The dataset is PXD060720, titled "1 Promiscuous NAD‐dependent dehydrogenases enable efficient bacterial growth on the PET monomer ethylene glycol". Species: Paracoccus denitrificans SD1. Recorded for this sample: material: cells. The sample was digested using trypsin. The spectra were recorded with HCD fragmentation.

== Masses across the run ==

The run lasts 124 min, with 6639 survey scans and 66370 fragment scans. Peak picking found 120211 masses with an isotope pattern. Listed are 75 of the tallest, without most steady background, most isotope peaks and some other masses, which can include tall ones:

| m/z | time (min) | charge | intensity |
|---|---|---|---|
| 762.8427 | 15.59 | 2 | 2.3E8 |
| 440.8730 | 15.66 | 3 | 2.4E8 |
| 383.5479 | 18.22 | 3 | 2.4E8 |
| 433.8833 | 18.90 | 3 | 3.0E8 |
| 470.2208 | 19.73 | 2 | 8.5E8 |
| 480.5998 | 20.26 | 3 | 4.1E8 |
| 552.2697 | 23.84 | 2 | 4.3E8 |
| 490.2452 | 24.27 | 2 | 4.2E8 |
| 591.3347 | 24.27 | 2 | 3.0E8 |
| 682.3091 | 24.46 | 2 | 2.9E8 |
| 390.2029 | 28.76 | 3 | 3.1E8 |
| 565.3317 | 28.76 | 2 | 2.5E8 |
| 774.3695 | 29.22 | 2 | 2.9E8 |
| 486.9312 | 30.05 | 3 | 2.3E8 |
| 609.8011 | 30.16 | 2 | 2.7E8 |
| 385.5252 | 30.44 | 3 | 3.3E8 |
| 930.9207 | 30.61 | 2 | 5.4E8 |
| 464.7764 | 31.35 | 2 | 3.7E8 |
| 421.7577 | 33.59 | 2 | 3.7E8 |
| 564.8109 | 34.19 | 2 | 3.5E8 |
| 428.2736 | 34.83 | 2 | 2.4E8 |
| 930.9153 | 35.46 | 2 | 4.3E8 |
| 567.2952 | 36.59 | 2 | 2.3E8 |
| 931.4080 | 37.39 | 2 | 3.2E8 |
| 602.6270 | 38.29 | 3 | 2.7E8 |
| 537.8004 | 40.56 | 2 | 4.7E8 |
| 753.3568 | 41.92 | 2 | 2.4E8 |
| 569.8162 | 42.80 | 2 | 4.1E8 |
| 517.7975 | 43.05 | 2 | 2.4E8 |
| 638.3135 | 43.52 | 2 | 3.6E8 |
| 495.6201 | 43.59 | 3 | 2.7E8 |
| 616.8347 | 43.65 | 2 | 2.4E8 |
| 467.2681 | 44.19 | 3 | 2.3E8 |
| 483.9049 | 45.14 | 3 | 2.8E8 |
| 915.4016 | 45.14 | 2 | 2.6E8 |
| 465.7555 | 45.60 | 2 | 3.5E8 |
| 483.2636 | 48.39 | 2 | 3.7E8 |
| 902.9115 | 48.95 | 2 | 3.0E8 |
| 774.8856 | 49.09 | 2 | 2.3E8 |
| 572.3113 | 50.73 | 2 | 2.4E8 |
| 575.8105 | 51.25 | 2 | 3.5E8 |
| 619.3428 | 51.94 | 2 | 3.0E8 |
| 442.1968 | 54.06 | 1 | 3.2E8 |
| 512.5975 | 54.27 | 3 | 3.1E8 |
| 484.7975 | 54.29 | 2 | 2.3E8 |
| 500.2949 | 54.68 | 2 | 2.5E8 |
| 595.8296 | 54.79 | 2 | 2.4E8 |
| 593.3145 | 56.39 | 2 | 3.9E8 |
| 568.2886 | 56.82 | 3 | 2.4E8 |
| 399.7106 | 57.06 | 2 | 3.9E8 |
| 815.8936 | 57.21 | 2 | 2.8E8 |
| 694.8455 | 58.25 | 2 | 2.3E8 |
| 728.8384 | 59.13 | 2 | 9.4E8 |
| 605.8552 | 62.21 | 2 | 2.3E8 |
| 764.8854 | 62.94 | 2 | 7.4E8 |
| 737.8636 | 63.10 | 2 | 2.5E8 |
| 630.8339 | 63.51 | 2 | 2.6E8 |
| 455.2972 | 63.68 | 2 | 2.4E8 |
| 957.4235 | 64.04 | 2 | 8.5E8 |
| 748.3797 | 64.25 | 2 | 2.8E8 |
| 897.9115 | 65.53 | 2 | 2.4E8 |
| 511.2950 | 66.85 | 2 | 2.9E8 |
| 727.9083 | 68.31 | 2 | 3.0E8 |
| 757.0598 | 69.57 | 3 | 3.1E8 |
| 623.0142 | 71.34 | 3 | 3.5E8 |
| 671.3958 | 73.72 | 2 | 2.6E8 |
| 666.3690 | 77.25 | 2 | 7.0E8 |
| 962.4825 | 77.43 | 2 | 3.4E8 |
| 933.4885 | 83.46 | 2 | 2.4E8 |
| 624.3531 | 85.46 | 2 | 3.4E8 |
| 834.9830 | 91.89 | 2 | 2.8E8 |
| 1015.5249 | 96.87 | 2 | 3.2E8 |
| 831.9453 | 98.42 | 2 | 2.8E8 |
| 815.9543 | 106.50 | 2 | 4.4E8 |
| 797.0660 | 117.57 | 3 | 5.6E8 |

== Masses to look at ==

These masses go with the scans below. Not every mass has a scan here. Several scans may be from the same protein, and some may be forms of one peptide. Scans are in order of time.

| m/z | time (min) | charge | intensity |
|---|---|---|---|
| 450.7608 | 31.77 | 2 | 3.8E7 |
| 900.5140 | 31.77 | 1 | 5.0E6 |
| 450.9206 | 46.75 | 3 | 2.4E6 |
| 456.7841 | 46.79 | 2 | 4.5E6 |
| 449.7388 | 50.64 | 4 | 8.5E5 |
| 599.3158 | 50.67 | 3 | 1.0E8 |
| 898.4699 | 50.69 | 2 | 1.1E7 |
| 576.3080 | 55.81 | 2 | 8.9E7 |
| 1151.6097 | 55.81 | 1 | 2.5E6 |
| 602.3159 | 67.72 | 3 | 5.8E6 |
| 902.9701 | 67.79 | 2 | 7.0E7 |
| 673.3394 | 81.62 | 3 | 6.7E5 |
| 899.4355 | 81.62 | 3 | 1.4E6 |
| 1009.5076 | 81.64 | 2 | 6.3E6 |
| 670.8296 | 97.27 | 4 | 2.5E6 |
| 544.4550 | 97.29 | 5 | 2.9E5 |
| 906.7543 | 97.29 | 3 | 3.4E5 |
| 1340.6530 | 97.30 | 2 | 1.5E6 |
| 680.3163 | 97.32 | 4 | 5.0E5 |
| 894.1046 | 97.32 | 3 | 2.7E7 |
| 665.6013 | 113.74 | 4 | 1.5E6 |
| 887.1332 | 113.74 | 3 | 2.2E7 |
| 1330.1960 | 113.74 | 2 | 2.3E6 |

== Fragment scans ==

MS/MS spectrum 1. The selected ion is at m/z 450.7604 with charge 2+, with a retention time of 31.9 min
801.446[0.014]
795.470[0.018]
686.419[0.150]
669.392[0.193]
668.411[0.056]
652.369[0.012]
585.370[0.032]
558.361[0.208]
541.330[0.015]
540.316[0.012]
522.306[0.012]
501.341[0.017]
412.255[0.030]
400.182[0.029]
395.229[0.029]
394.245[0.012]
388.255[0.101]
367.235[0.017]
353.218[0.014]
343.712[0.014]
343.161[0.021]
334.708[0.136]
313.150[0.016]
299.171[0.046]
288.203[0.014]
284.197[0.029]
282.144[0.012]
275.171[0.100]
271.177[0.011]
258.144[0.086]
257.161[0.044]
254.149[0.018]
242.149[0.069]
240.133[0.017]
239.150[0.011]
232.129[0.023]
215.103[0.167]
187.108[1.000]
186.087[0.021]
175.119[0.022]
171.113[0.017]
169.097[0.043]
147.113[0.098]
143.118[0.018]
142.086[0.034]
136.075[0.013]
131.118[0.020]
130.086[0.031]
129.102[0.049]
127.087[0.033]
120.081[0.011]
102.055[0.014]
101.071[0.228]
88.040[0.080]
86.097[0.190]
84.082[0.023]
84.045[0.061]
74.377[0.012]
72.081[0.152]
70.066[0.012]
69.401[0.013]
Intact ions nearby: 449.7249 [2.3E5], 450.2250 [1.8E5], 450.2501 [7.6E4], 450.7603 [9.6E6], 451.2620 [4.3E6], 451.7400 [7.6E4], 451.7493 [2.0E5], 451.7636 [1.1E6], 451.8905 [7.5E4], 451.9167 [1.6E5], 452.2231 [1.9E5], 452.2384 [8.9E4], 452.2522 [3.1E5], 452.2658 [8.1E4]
Peaks accounted for:
72.08,Imm-V
84.05,Imm-Q-NH3
84.08,Imm-K-NH3
86.10,Imm-L/I
88.04,a1
101.07,Imm-Q
129.10,y1-H2O
130.09,y1-NH3
143.12,internal GI-CO
147.11,y1
171.11,internal GI
186.09,internal QG
187.11,a2
215.10,b2
242.15,internal LQ
257.16,y2-H2O
258.14,y2-NH3
275.17,y2
284.20,internal GIL
299.17,internal QGI
343.16,b3
343.71,y6 2+
388.26,y3
400.18,b4
412.26,internal QGIL
501.34,y4
541.33,y5-NH3
558.36,y5
669.39,y6-NH3
686.42,y6
Best candidate: DVQGILQK
Match confidence: near certain

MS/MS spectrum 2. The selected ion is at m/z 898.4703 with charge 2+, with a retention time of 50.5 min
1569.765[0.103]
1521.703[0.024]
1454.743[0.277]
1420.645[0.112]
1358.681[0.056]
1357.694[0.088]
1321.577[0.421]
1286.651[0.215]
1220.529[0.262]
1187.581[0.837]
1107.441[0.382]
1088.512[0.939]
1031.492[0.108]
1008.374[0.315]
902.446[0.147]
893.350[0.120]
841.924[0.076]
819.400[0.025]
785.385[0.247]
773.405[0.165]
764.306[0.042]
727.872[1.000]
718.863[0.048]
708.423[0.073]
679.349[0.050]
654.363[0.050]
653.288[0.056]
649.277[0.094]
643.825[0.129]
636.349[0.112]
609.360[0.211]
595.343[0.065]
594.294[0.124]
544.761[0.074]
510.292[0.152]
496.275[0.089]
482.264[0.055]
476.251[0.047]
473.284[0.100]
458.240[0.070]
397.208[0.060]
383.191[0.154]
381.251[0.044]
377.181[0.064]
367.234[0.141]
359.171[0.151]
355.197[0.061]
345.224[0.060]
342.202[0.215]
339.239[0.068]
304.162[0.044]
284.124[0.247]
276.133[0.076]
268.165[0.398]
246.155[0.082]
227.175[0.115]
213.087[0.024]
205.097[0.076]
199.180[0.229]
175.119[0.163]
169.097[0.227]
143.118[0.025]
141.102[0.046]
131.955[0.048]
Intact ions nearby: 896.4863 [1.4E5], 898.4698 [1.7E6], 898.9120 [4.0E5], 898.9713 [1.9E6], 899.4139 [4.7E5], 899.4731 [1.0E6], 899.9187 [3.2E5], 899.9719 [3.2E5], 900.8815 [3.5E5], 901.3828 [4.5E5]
Peaks accounted for:
141.10,internal PA-CO
169.10,internal PA
175.12,y1
199.18,a2
213.09,internal DP
227.18,b2
246.16,y2
268.17,internal PAV
284.12,internal DPA
342.20,b3
345.22,y3
367.23,internal PAVV
383.19,internal DPAV
397.21,internal LDPA
473.28,y4
510.29,b5
544.76,y9 2+
594.29,y10 2+
609.36,b6
636.35,y5
643.83,y11 2+
679.35,y12 2+
708.42,b7
718.86,y13-H2O 2+
727.87,y13 2+
773.41,y6
785.39,y14 2+
841.92,y15 2+
902.45,y7
1031.49,y8
1088.51,y9
1187.58,y10
1286.65,y11
1357.69,y12
1454.74,y13
1569.77,y14
Best candidate: ILDPAVVGEEHYQVAR
Match confidence: near certain

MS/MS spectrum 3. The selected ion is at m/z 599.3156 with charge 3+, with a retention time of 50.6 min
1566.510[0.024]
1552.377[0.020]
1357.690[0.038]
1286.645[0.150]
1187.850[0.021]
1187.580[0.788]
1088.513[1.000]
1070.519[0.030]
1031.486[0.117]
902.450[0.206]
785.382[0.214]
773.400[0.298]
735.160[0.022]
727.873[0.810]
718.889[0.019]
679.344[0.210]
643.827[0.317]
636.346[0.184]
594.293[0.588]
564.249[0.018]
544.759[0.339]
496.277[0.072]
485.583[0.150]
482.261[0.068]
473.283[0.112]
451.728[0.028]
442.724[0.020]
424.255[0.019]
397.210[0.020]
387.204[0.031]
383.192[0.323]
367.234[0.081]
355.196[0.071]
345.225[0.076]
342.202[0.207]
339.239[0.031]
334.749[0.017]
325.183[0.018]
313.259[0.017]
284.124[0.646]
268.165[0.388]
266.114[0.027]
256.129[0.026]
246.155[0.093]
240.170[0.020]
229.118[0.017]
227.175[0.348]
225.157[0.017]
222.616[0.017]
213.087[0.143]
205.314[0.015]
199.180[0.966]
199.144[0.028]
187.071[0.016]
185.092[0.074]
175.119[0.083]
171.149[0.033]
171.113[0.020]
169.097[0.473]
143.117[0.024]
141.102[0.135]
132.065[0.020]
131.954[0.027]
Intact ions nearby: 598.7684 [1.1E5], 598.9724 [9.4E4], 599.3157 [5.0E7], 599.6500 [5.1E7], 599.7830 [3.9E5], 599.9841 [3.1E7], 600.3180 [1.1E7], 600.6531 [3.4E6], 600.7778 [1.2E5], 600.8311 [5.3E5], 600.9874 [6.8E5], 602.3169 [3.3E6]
The same neutral mass as scan 2, at another charge and at about the same time. Recurring here: scan 2's y10, y10 2+, y11, y11 2+, y12, y12 2+, y13 2+ and y14 2+.
Peaks accounted for:
141.10,internal PA-CO
143.12,internal AV-CO
169.10,internal PA
171.11,internal AV
171.15,internal VV-CO
175.12,y1
185.09,internal DP-CO
187.07,internal GE
199.14,internal VV
199.18,a2
213.09,internal DP
227.18,b2
229.12,internal LD
246.16,y2
268.17,internal PAV
284.12,internal DPA
342.20,b3
345.23,y3
367.23,internal PAVV
383.19,internal DPAV
387.20,y6 2+
397.21,internal LDPA
424.26,internal PAVVG
442.72,y7-H2O 2+
451.73,y7 2+
473.28,y4
485.58,y13 3+
544.76,y9 2+
594.29,y10 2+
636.35,y5
643.83,y11 2+
679.34,y12 2+
727.87,y13 2+
773.40,y6
785.38,y14 2+
902.45,y7
1031.49,y8
1088.51,y9
1187.58,y10
1286.65,y11
1357.69,y12
Best candidate: ILDPAVVGEEHYQVAR
Match confidence: near certain

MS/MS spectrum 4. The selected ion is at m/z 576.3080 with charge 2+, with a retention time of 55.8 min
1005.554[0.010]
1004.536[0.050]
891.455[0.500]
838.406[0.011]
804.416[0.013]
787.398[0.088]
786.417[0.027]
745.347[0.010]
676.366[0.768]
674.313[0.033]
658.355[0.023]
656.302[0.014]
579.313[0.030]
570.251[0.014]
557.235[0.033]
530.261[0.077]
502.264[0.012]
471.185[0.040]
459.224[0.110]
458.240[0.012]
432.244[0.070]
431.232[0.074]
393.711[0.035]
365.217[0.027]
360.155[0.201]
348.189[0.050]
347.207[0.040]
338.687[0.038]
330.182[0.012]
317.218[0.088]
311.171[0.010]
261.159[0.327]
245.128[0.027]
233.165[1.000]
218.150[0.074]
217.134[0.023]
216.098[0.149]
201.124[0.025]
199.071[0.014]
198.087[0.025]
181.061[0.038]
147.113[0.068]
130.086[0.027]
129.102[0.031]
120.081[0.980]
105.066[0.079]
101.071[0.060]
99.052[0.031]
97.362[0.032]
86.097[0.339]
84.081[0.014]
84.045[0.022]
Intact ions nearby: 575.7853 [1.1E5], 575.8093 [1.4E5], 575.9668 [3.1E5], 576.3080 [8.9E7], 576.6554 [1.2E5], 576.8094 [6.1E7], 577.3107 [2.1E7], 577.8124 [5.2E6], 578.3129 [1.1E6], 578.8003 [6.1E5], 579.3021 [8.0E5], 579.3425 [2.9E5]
Peaks accounted for:
84.05,Imm-Q-NH3
84.08,Imm-K-NH3
86.10,Imm-L/I
101.07,Imm-Q
120.08,Imm-F
129.10,y1-H2O
130.09,y1-NH3
147.11,y1
198.09,internal SQ-H2O
201.12,y2-NH3
216.10,internal SQ
217.13,internal PF-CO
218.15,y2
233.17,a2
245.13,internal PF
261.16,b2
317.22,y3
330.18,b3-H2O
338.69,y6 2+
348.19,b3
360.16,internal PFD
393.71,y7-H2O 2+
432.24,y4
458.24,b4-H2O
459.22,b4-NH3
530.26,internal PFDVA
579.31,y5
658.36,y6-H2O
676.37,y6
786.42,y7-H2O
787.40,y7-NH3
891.46,y8
1004.54,y9
Best candidate: FLSQPFDVAK
Match confidence: near certain

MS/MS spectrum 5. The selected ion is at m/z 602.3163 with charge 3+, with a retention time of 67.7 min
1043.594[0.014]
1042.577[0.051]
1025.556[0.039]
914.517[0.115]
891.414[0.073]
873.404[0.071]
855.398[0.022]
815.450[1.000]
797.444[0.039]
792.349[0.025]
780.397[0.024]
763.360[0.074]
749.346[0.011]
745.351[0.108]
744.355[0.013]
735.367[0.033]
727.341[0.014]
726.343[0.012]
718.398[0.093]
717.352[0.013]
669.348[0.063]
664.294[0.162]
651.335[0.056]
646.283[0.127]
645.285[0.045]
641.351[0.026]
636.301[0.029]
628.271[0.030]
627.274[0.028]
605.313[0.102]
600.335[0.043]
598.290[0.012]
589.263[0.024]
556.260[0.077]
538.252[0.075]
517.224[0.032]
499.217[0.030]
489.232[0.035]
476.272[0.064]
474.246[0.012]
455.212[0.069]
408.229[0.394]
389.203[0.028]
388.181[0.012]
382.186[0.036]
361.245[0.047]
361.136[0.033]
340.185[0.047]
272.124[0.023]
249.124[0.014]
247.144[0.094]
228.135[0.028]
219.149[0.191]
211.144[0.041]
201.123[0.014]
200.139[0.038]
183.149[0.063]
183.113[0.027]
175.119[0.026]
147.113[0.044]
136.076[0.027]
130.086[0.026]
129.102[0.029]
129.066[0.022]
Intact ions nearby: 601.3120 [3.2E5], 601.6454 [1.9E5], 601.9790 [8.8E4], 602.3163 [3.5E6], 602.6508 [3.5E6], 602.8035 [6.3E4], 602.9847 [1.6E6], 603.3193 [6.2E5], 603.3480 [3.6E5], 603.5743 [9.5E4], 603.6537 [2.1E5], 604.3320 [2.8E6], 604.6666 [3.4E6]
Peaks accounted for:
129.10,y1-H2O
130.09,y1-NH3
147.11,y1
183.15,internal PL-CO
200.14,internal VQ-CO
211.14,internal PL
219.15,a2
228.14,internal VQ
247.14,b2
249.12,internal FT
272.12,internal DGV
340.19,internal PLE
361.14,internal TGSD
361.25,y3
408.23,y7 2+
455.21,internal PLED
476.27,y4
556.26,internal PLEDT
589.26,b6-H2O
605.31,y5
636.30,a7
646.28,b7-H2O
664.29,b7
669.35,internal PLEDTI
718.40,y6
735.37,a8
745.35,b8-H2O
763.36,b8
797.44,y7-H2O
815.45,y7
873.40,b9-H2O
891.41,b9
914.52,y8
1025.56,y9-NH3
1042.58,y9
Best candidate: VFTGSDGVQVPLEDTIK
Match confidence: near certain

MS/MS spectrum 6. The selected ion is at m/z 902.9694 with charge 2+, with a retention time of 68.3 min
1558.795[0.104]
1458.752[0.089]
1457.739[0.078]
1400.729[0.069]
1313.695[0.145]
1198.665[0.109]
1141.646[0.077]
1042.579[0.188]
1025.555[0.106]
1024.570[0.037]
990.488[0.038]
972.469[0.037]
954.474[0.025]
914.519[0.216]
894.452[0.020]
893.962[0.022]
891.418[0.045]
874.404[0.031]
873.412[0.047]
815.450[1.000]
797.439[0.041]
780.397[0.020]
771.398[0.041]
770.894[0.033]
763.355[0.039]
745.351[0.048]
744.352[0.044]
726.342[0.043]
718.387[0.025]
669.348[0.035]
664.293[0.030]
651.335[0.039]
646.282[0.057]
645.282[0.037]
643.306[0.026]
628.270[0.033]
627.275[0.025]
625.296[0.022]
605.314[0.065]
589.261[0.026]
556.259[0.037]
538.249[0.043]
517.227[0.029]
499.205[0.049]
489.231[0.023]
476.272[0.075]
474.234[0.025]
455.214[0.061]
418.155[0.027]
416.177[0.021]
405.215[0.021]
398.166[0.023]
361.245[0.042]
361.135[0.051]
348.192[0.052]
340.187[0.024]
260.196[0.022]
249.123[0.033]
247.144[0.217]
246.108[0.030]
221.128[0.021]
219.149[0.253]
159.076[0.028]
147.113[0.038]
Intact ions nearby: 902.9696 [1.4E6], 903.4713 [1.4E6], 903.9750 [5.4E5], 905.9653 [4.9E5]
Same neutral mass as scan 5, at another charge. Shared peaks include scan 5's b9, y1, y3, y4, y5, y7, y8 and y9.
Peaks accounted for:
147.11,y1
159.08,internal TG
219.15,a2
221.13,internal FT-CO
246.11,internal TGS
247.14,b2
249.12,internal FT
260.20,y2
340.19,internal PLE
348.19,b3
361.14,internal TGSD
361.25,y3
405.22,b4
455.21,internal PLED
474.23,b5-H2O
476.27,y4
556.26,internal PLEDT
589.26,b6-H2O
605.31,y5
646.28,b7-H2O
664.29,b7
669.35,internal PLEDTI
745.35,b8-H2O
763.36,b8
770.89,y15-H2O 2+
771.40,y15-H2O 2+ M+1
797.44,y7-H2O
815.45,y7
873.41,b9-H2O
891.42,b9
893.96,parent-H2O 2+
894.45,parent-NH3 2+
914.52,y8
972.47,b10-H2O
990.49,b10
1024.57,y9-H2O
1025.56,y9-NH3
1042.58,y9
1141.65,y10
1198.67,y11
1313.70,y12
1400.73,y13
1457.74,y14
1458.75,y14 M+1
1558.80,y15
Best candidate: VFTGSDGVQVPLEDTIK
Match confidence: near certain

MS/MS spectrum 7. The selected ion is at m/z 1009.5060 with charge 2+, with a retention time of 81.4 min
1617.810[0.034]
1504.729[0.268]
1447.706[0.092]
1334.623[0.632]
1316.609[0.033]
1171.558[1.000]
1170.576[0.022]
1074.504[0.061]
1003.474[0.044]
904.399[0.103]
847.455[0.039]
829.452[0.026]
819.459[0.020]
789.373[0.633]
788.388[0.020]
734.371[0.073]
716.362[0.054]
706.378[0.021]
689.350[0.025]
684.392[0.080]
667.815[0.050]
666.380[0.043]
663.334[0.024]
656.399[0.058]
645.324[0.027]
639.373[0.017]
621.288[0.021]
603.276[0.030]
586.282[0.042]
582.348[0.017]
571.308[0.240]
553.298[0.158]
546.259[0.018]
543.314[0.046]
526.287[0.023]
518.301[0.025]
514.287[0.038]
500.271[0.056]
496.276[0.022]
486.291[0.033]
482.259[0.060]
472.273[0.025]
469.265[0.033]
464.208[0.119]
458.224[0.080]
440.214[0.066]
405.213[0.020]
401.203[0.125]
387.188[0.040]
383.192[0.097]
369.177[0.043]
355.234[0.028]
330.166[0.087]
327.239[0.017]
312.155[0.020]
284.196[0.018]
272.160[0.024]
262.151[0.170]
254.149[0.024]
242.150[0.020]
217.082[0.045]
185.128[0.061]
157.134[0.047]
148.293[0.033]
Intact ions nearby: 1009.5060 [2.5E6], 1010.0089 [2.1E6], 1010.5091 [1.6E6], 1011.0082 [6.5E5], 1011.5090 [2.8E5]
Peaks accounted for:
157.13,a2
185.13,b2
217.08,internal SE
254.15,b3-H2O
262.15,y2
272.16,b3
284.20,internal LGI
312.16,internal VDP
330.17,internal ISE
383.19,b4-H2O
387.19,internal SELG
401.20,b4
464.21,y4
486.29,a5
496.28,b5-H2O
514.29,b5
543.31,a6
553.30,b6-H2O
571.31,b6
586.28,y11 2+
656.40,a7
666.38,b7-H2O
667.82,y12 2+
684.39,b7
789.37,y7
819.46,a8
829.45,b8-H2O
847.46,b8
904.40,y8
1003.47,y9
1074.50,y10
1171.56,y11
1316.61,y12-H2O
1334.62,y12
1447.71,y13
1504.73,y14
1617.81,y15
Best candidate: AISELGIYPAVDPLDSN(deam)SR
Match confidence: near certain

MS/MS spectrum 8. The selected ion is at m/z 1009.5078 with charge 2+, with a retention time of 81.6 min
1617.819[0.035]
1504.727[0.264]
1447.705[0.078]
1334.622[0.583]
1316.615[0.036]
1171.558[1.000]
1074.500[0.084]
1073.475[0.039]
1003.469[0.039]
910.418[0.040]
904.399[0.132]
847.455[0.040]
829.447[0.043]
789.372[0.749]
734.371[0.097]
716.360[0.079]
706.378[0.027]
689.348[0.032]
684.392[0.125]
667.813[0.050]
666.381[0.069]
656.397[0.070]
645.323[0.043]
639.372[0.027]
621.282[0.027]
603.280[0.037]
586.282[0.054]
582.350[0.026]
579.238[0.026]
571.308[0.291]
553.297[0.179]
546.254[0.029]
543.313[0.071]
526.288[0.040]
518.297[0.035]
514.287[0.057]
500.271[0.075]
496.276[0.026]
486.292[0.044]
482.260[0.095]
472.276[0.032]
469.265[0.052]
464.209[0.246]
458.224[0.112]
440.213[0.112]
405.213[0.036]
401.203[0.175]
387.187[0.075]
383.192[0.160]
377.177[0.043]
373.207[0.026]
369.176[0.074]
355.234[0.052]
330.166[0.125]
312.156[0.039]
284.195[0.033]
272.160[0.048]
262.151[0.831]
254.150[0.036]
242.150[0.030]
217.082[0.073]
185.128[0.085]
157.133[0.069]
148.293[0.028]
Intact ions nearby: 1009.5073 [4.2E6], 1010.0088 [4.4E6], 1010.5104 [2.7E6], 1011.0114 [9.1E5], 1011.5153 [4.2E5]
Same precursor as scan 7 and at about the same time. Shared peaks include scan 7's y10, y11, y11 2+, y12, y12 2+, y13, y14 and y15.
Peaks accounted for:
157.13,a2
185.13,b2
217.08,internal SE
254.15,b3-H2O
262.15,y2
272.16,b3
284.20,internal LGI
312.16,internal VDP
330.17,internal ISE
373.21,a4
377.18,y3
383.19,b4-H2O
387.19,internal SELG
401.20,b4
464.21,y4
486.29,a5
496.28,b5-H2O
514.29,b5
543.31,a6
553.30,b6-H2O
571.31,b6
579.24,y5
586.28,y11 2+
656.40,a7
666.38,b7-H2O
667.81,y12 2+
684.39,b7
789.37,y7
829.45,b8-H2O
847.46,b8
904.40,y8
1003.47,y9
1074.50,y10
1171.56,y11
1316.62,y12-H2O
1334.62,y12
1447.71,y13
1504.73,y14
1617.82,y15
Best candidate: AISELGIYPAVDPLDSN(deam)SR
Match confidence: near certain

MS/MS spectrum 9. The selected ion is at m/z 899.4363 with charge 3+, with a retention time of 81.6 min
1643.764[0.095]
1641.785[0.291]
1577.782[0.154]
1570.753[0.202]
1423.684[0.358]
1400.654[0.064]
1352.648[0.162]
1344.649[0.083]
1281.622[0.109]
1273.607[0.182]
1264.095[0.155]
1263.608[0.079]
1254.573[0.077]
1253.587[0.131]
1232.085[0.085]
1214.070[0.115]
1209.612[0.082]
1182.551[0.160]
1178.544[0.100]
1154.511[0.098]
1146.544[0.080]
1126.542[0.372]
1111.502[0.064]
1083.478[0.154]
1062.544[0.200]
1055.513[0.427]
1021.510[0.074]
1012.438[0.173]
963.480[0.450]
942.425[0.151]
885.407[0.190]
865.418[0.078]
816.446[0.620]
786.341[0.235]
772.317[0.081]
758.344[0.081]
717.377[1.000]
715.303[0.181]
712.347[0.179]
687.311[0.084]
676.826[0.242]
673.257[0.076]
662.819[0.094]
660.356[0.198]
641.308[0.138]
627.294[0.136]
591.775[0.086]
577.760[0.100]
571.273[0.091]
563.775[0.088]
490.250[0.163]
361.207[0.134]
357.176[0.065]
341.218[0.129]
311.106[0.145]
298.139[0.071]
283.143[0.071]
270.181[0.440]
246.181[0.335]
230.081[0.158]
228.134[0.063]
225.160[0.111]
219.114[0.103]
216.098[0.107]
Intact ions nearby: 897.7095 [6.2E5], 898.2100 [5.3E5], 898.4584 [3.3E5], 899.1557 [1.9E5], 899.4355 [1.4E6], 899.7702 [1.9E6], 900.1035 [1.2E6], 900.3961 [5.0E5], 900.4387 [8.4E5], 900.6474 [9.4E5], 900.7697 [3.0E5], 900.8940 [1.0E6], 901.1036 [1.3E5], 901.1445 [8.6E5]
Peaks accounted for:
219.11,internal AF
228.13,internal VAG
246.18,y2
270.18,b3
298.14,internal PEA
311.11,internal YM(ox)
341.22,b4
357.18,internal VAGE
361.21,y3
490.25,y4
563.78,y10 2+
641.31,b12 2+
660.36,y6
676.83,b13 2+
712.35,b14 2+
717.38,y7
816.45,y8
942.43,b9
963.48,y9
1055.51,b10
1062.54,y10-CH4SO
1126.54,y10
1146.54,y21-CH4SO 2+
1178.54,y21 2+
1209.61,y11-CH4SO
1214.07,y22 2+
1273.61,y11
1344.65,y12
1352.65,b13
1423.68,b14
1570.75,b15
1577.78,y15-CH4SO
1641.79,y15
Best candidate: AVVAGEYDHLPEAAFYM(ox)VGGIEDVK
Match confidence: near certain

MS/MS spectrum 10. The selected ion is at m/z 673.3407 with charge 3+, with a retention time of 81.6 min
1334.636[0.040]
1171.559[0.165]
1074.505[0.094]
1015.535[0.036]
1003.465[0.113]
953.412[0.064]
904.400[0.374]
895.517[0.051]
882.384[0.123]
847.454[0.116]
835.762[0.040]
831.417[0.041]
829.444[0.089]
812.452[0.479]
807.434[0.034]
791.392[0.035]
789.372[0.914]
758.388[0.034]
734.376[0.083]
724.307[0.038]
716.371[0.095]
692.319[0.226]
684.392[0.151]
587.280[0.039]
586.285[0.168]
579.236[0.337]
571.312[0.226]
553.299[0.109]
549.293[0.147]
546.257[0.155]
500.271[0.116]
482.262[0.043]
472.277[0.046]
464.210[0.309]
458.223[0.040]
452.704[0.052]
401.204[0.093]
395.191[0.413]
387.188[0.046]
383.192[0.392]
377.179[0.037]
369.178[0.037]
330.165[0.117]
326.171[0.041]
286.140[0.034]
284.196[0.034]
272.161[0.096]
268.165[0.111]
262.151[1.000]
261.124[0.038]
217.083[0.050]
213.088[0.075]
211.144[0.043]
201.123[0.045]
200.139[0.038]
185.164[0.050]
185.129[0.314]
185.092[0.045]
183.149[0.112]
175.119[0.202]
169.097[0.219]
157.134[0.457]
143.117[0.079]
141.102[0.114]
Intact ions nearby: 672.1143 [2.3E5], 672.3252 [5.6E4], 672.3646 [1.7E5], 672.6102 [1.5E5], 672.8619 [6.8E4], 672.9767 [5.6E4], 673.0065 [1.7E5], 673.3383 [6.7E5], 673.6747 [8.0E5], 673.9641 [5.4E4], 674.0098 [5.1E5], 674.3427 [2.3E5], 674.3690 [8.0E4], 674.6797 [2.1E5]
The same neutral mass as scan 8, at another charge and at about the same time. Shared peaks include scan 8's y4, y5, y7, y8, y9, y10, y11 and y11 2+.
Peaks accounted for:
141.10,internal PA-CO
157.13,a2
169.10,internal PA
175.12,y1
183.15,internal PL-CO
185.09,internal DP-CO
185.13,b2
201.12,internal IS
211.14,internal PL
213.09,internal DP
217.08,internal SE
261.12,internal YP
262.15,y2
268.17,internal PAV
272.16,b3
284.20,internal LGI
286.14,internal AVD
326.17,internal DPL
330.17,internal ISE
377.18,y3
383.19,b4-H2O
387.19,internal SELG
395.19,y7 2+
401.20,b4
452.70,y8 2+
464.21,y4
553.30,b6-H2O
571.31,b6
579.24,y5
586.29,y11 2+
684.39,b7
692.32,y6
789.37,y7
829.44,b8-H2O
847.45,b8
904.40,y8
1003.47,y9
1074.51,y10
1171.56,y11
Best candidate: AISELGIYPAVDPLDSN(deam)SR
Match confidence: near certain

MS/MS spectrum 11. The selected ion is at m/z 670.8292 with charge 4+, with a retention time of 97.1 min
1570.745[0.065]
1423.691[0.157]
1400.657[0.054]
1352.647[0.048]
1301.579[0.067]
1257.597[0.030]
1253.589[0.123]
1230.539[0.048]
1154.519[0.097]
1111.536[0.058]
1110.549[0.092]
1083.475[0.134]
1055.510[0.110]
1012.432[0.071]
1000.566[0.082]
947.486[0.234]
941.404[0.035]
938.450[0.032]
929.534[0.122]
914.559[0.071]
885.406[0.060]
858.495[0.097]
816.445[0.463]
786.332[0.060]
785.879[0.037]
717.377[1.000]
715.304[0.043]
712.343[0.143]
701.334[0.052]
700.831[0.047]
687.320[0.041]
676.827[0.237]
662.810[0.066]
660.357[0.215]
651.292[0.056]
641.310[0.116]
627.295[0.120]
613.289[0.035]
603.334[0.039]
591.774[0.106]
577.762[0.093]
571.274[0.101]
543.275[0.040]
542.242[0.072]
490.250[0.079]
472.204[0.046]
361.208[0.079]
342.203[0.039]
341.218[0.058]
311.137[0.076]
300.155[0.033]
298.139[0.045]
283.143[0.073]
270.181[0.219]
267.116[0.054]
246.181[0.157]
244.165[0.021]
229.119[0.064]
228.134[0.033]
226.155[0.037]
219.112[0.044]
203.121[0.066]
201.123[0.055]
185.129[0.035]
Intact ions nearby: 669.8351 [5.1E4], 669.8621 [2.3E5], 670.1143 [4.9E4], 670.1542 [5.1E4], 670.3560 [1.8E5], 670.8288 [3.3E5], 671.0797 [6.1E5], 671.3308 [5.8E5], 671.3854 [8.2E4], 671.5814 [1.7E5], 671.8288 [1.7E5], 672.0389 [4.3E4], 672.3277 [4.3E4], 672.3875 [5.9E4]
Against scan 9, this peptide measures about 16.00 Da lighter. Recurring here: that scan's b14 2+, b15, y2, y3, y4, y6, y7 and y8. Shifted by that mass: that scan's y9 to 947.49, y10 to 1110.55.
Peaks accounted for:
219.11,internal AF
228.13,internal VAG
246.18,y2
270.18,b3
283.14,internal FY-CO
298.14,internal PEA
300.16,internal GIE
311.14,internal FY
341.22,b4
361.21,y3
490.25,y4
603.33,y5
641.31,b12 2+
660.36,y6
676.83,b13 2+
712.34,b14 2+
717.38,y7
785.88,b15 2+
816.45,y8
947.49,y9
1055.51,b10
1110.55,y10
1352.65,b13
1423.69,b14
1570.75,b15
Best candidate: AVVAGEYDHLPEAAFYMVGGIEDVK
Match confidence: near certain

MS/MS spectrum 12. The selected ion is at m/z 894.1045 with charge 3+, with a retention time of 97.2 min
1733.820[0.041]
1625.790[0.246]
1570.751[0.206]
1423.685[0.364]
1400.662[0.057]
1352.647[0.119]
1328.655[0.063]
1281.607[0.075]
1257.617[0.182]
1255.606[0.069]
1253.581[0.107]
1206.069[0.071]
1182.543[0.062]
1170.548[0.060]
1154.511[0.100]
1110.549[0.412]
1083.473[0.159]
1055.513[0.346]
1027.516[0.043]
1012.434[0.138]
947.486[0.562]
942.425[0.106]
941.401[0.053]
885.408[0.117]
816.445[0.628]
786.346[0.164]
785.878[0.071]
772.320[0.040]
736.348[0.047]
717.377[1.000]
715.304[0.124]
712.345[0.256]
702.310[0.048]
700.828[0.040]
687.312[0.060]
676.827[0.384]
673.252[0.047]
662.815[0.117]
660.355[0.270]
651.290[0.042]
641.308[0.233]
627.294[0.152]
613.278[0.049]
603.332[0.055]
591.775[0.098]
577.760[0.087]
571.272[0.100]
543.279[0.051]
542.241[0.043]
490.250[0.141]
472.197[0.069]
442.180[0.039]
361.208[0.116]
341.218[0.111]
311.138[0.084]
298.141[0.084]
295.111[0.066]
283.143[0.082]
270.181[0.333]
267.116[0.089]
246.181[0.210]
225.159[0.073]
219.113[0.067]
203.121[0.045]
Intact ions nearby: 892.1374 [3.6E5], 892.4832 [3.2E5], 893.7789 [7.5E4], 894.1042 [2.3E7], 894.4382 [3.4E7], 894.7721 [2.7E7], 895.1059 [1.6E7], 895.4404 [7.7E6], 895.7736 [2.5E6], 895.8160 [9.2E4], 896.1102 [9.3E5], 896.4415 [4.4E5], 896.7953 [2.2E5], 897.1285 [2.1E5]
Same neutral mass as scan 11, at another charge and at about the same time. Recurring here: scan 11's y3, y4, y5, y6, y7, y8, y9 and y10.
Peaks accounted for:
219.11,internal AF
246.18,y2
267.12,internal YM-CO
270.18,b3
283.14,internal FY-CO
295.11,internal YM
298.14,internal PEA
311.14,internal FY
341.22,b4
361.21,y3
442.18,internal FYM
490.25,y4
603.33,y5
641.31,b12 2+
660.36,y6
676.83,b13 2+
712.35,b14 2+
717.38,y7
785.88,b15 2+
816.45,y8
942.43,b9
947.49,y9
1027.52,a10
1055.51,b10
1110.55,y10
1170.55,y21 2+
1206.07,y22 2+
1255.61,y23 2+
1257.62,y11
1281.61,b12
1328.66,y12
1352.65,b13
1423.69,b14
1570.75,b15
1625.79,y15
1733.82,b16
Best candidate: AVVAGEYDHLPEAAFYMVGGIEDVK
Match confidence: near certain

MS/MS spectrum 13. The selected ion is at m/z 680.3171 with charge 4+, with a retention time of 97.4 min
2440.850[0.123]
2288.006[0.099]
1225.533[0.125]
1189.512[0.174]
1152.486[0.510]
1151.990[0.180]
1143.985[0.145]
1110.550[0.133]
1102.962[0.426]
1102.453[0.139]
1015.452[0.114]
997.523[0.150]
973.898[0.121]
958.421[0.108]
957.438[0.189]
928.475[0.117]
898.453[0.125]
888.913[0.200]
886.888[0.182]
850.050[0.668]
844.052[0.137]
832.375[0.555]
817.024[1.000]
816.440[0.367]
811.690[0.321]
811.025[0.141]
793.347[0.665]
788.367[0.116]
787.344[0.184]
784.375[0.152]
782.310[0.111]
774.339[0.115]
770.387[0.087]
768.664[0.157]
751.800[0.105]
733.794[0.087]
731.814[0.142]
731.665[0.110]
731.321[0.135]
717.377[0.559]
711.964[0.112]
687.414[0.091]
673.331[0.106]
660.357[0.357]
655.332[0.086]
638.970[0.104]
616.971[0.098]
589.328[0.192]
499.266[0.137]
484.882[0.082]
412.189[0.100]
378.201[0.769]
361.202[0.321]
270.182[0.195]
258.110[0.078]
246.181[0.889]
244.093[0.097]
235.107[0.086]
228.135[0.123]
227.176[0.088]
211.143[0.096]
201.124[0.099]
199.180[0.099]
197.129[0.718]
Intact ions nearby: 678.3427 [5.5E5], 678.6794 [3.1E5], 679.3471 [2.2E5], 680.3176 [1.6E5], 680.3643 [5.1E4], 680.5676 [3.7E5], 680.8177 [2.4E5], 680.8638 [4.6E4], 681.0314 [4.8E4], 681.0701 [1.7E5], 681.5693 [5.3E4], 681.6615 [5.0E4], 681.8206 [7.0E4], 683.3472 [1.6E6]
Relative to scan 12, the neutral mass is about 37.95 Da heavier. Recurring here: that scan's b3, y2, y3, y6, y7, y8 and y10. Shifted by that mass, divided by the ion's charge: scan 12's b14 2+ to 731.32, y21 2+ to 1189.51.
Peaks accounted for:
211.14,internal LP
228.14,internal VAG
246.18,y2
270.18,b3
361.20,y3
660.36,y6
717.38,y7
731.32,b14 2+
774.34,y20 3+
793.35,y21 3+
816.44,y8
817.02,y22 3+
832.38,y15 2+
850.05,y23 3+
888.91,y16 2+
957.44,y17 2+
1110.55,y10
1151.99,y20-H2O 2+
1152.49,y20-NH3 2+
1189.51,y21 2+
Best candidate: AVVAGEYDHLPEAAFYMVGGIEDVK with a potassium ion in place of a proton (+37.956 Da); the site is not settled
Match confidence: very likely

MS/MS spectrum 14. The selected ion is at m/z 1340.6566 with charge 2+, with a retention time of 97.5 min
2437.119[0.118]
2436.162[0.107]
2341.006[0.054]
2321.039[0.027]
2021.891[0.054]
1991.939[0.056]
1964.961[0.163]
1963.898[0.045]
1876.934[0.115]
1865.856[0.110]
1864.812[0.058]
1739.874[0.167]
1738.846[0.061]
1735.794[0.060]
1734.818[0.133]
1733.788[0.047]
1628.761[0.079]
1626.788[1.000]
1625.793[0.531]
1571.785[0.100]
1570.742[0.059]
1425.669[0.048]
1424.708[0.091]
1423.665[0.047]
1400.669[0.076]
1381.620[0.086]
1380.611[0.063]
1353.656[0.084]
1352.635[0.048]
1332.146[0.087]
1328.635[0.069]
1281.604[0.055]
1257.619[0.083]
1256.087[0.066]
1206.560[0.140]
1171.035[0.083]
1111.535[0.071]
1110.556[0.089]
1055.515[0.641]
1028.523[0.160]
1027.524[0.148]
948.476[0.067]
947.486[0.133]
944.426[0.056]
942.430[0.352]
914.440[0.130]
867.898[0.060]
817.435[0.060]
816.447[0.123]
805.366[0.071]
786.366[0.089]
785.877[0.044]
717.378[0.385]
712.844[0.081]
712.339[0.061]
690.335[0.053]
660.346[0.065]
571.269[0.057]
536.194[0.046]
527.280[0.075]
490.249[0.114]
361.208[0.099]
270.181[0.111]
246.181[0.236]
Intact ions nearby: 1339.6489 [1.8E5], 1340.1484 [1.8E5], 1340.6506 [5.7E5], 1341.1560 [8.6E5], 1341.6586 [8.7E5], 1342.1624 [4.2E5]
The same neutral mass as scan 12, at another charge and at about the same time. Recurring here: scan 12's y6, y7, y8, y9, y10, y11, y12 and y15.
Peaks accounted for:
246.18,y2
270.18,b3
361.21,y3
490.25,y4
527.28,b6
660.35,y6
690.34,b7
712.34,b14 2+
712.84,b14 2+ M+1
717.38,y7
785.88,b15 2+
805.37,b8
816.45,y8
942.43,b9
947.49,y9
1055.52,b10
1110.56,y10
1257.62,y11
1281.60,b12
1328.64,y12
1332.15,parent-NH3 2+
1352.64,b13
1423.67,b14
1570.74,b15
1625.79,y15
1626.79,y15 M+1
1733.79,b16
1738.85,y16
1963.90,b18
Best candidate: AVVAGEYDHLPEAAFYMVGGIEDVK
Match confidence: near certain

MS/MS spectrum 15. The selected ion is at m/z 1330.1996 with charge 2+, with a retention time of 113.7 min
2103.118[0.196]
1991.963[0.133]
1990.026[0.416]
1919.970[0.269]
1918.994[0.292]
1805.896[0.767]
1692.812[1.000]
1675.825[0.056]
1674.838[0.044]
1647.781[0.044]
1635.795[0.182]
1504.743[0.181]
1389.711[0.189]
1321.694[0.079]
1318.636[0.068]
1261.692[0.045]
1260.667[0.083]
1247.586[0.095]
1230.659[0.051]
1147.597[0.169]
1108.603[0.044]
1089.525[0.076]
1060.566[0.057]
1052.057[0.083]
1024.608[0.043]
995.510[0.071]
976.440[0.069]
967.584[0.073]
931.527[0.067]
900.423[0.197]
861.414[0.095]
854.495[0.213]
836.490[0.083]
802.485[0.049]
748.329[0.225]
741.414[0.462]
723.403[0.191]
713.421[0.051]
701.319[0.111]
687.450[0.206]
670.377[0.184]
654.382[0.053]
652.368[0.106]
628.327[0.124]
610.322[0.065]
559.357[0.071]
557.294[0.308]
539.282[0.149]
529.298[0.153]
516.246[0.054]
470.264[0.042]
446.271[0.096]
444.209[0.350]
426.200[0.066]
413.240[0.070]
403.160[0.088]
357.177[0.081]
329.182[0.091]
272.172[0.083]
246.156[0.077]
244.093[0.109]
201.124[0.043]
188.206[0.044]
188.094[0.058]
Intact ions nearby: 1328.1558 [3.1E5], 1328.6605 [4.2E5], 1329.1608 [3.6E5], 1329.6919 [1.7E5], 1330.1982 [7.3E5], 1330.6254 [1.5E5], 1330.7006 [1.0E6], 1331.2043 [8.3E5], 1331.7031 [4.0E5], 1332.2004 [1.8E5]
Peaks accounted for:
201.12,b2
244.09,internal QD
246.16,y2
329.18,b3
357.18,internal LQD
413.24,internal DIIA
426.20,b4-H2O
444.21,b4
446.27,y4
470.26,internal LQDI
529.30,a5
539.28,b5-H2O
557.29,b5
559.36,y5
652.37,b6-H2O
670.38,b6
687.45,y6
713.42,a7
723.40,b7-H2O
741.41,b7
802.49,y7
836.49,b8-H2O
854.50,b8
931.53,y8
967.58,b9
995.51,y18 2+
1024.61,b10
1052.06,y19 2+
1060.57,y9
1108.60,y20 2+
1147.60,y10
1260.67,y11
1321.69,parent-NH3 2+
1389.71,y12
1504.74,y13
1635.80,y14
1692.81,y15
1805.90,y16
1918.99,y17
1990.03,y18
2103.12,y19
Best candidate: SLQDIIAILGMDELSEEDKLTVAR
Match confidence: near certain

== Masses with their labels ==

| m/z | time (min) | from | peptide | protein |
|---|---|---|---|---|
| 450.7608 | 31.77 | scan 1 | DVQGILQK | atpD |
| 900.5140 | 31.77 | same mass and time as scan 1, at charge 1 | DVQGILQK | atpD |
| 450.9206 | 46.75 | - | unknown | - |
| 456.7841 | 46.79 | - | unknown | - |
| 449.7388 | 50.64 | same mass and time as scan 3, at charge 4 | ILDPAVVGEEHYQVAR | atpD |
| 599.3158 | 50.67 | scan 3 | ILDPAVVGEEHYQVAR | atpD |
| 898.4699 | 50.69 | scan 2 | ILDPAVVGEEHYQVAR | atpD |
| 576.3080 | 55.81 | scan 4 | FLSQPFDVAK | atpD |
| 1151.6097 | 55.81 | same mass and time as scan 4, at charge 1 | FLSQPFDVAK | atpD |
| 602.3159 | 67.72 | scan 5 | VFTGSDGVQVPLEDTIK | atpD |
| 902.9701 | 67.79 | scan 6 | VFTGSDGVQVPLEDTIK | atpD |
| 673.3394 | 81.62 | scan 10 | AISELGIYPAVDPLDSN(deam)SR | atpD |
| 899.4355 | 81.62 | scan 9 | AVVAGEYDHLPEAAFYM(ox)VGGIEDVK | atpD |
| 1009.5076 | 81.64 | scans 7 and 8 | AISELGIYPAVDPLDSN(deam)SR | atpD |
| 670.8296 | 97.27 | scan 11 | AVVAGEYDHLPEAAFYMVGGIEDVK | atpD |
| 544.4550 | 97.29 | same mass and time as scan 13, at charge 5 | AVVAGEYDHLPEAAFYMVGGIEDVK with a potassium ion in place of a proton (+37.956 Da); the site is not settled | atpD |
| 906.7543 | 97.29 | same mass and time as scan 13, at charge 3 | AVVAGEYDHLPEAAFYMVGGIEDVK, carrying a potassium ion in place of a proton (+37.956 Da) at an undetermined site | atpD |
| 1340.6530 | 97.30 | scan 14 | AVVAGEYDHLPEAAFYMVGGIEDVK | atpD |
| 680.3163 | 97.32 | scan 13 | AVVAGEYDHLPEAAFYMVGGIEDVK + a potassium ion in place of a proton (+37.956 Da) (site open) | atpD |
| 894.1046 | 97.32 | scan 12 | AVVAGEYDHLPEAAFYMVGGIEDVK | atpD |
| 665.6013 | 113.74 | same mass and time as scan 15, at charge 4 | SLQDIIAILGMDELSEEDKLTVAR | atpD |
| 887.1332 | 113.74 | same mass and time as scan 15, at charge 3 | SLQDIIAILGMDELSEEDKLTVAR | atpD |
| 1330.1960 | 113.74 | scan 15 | SLQDIIAILGMDELSEEDKLTVAR | atpD |

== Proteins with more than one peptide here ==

- Scans 1, 2, 3, 4, 5, 6, 7, 8, 9, 10, 11, 12, 13, 14 and 15: 7 peptides of ATP synthase subunit beta (atpD, A1B8P0). These scans cover residues 334-376, 379-402, 409-435 and 439-463 of its 474 residues.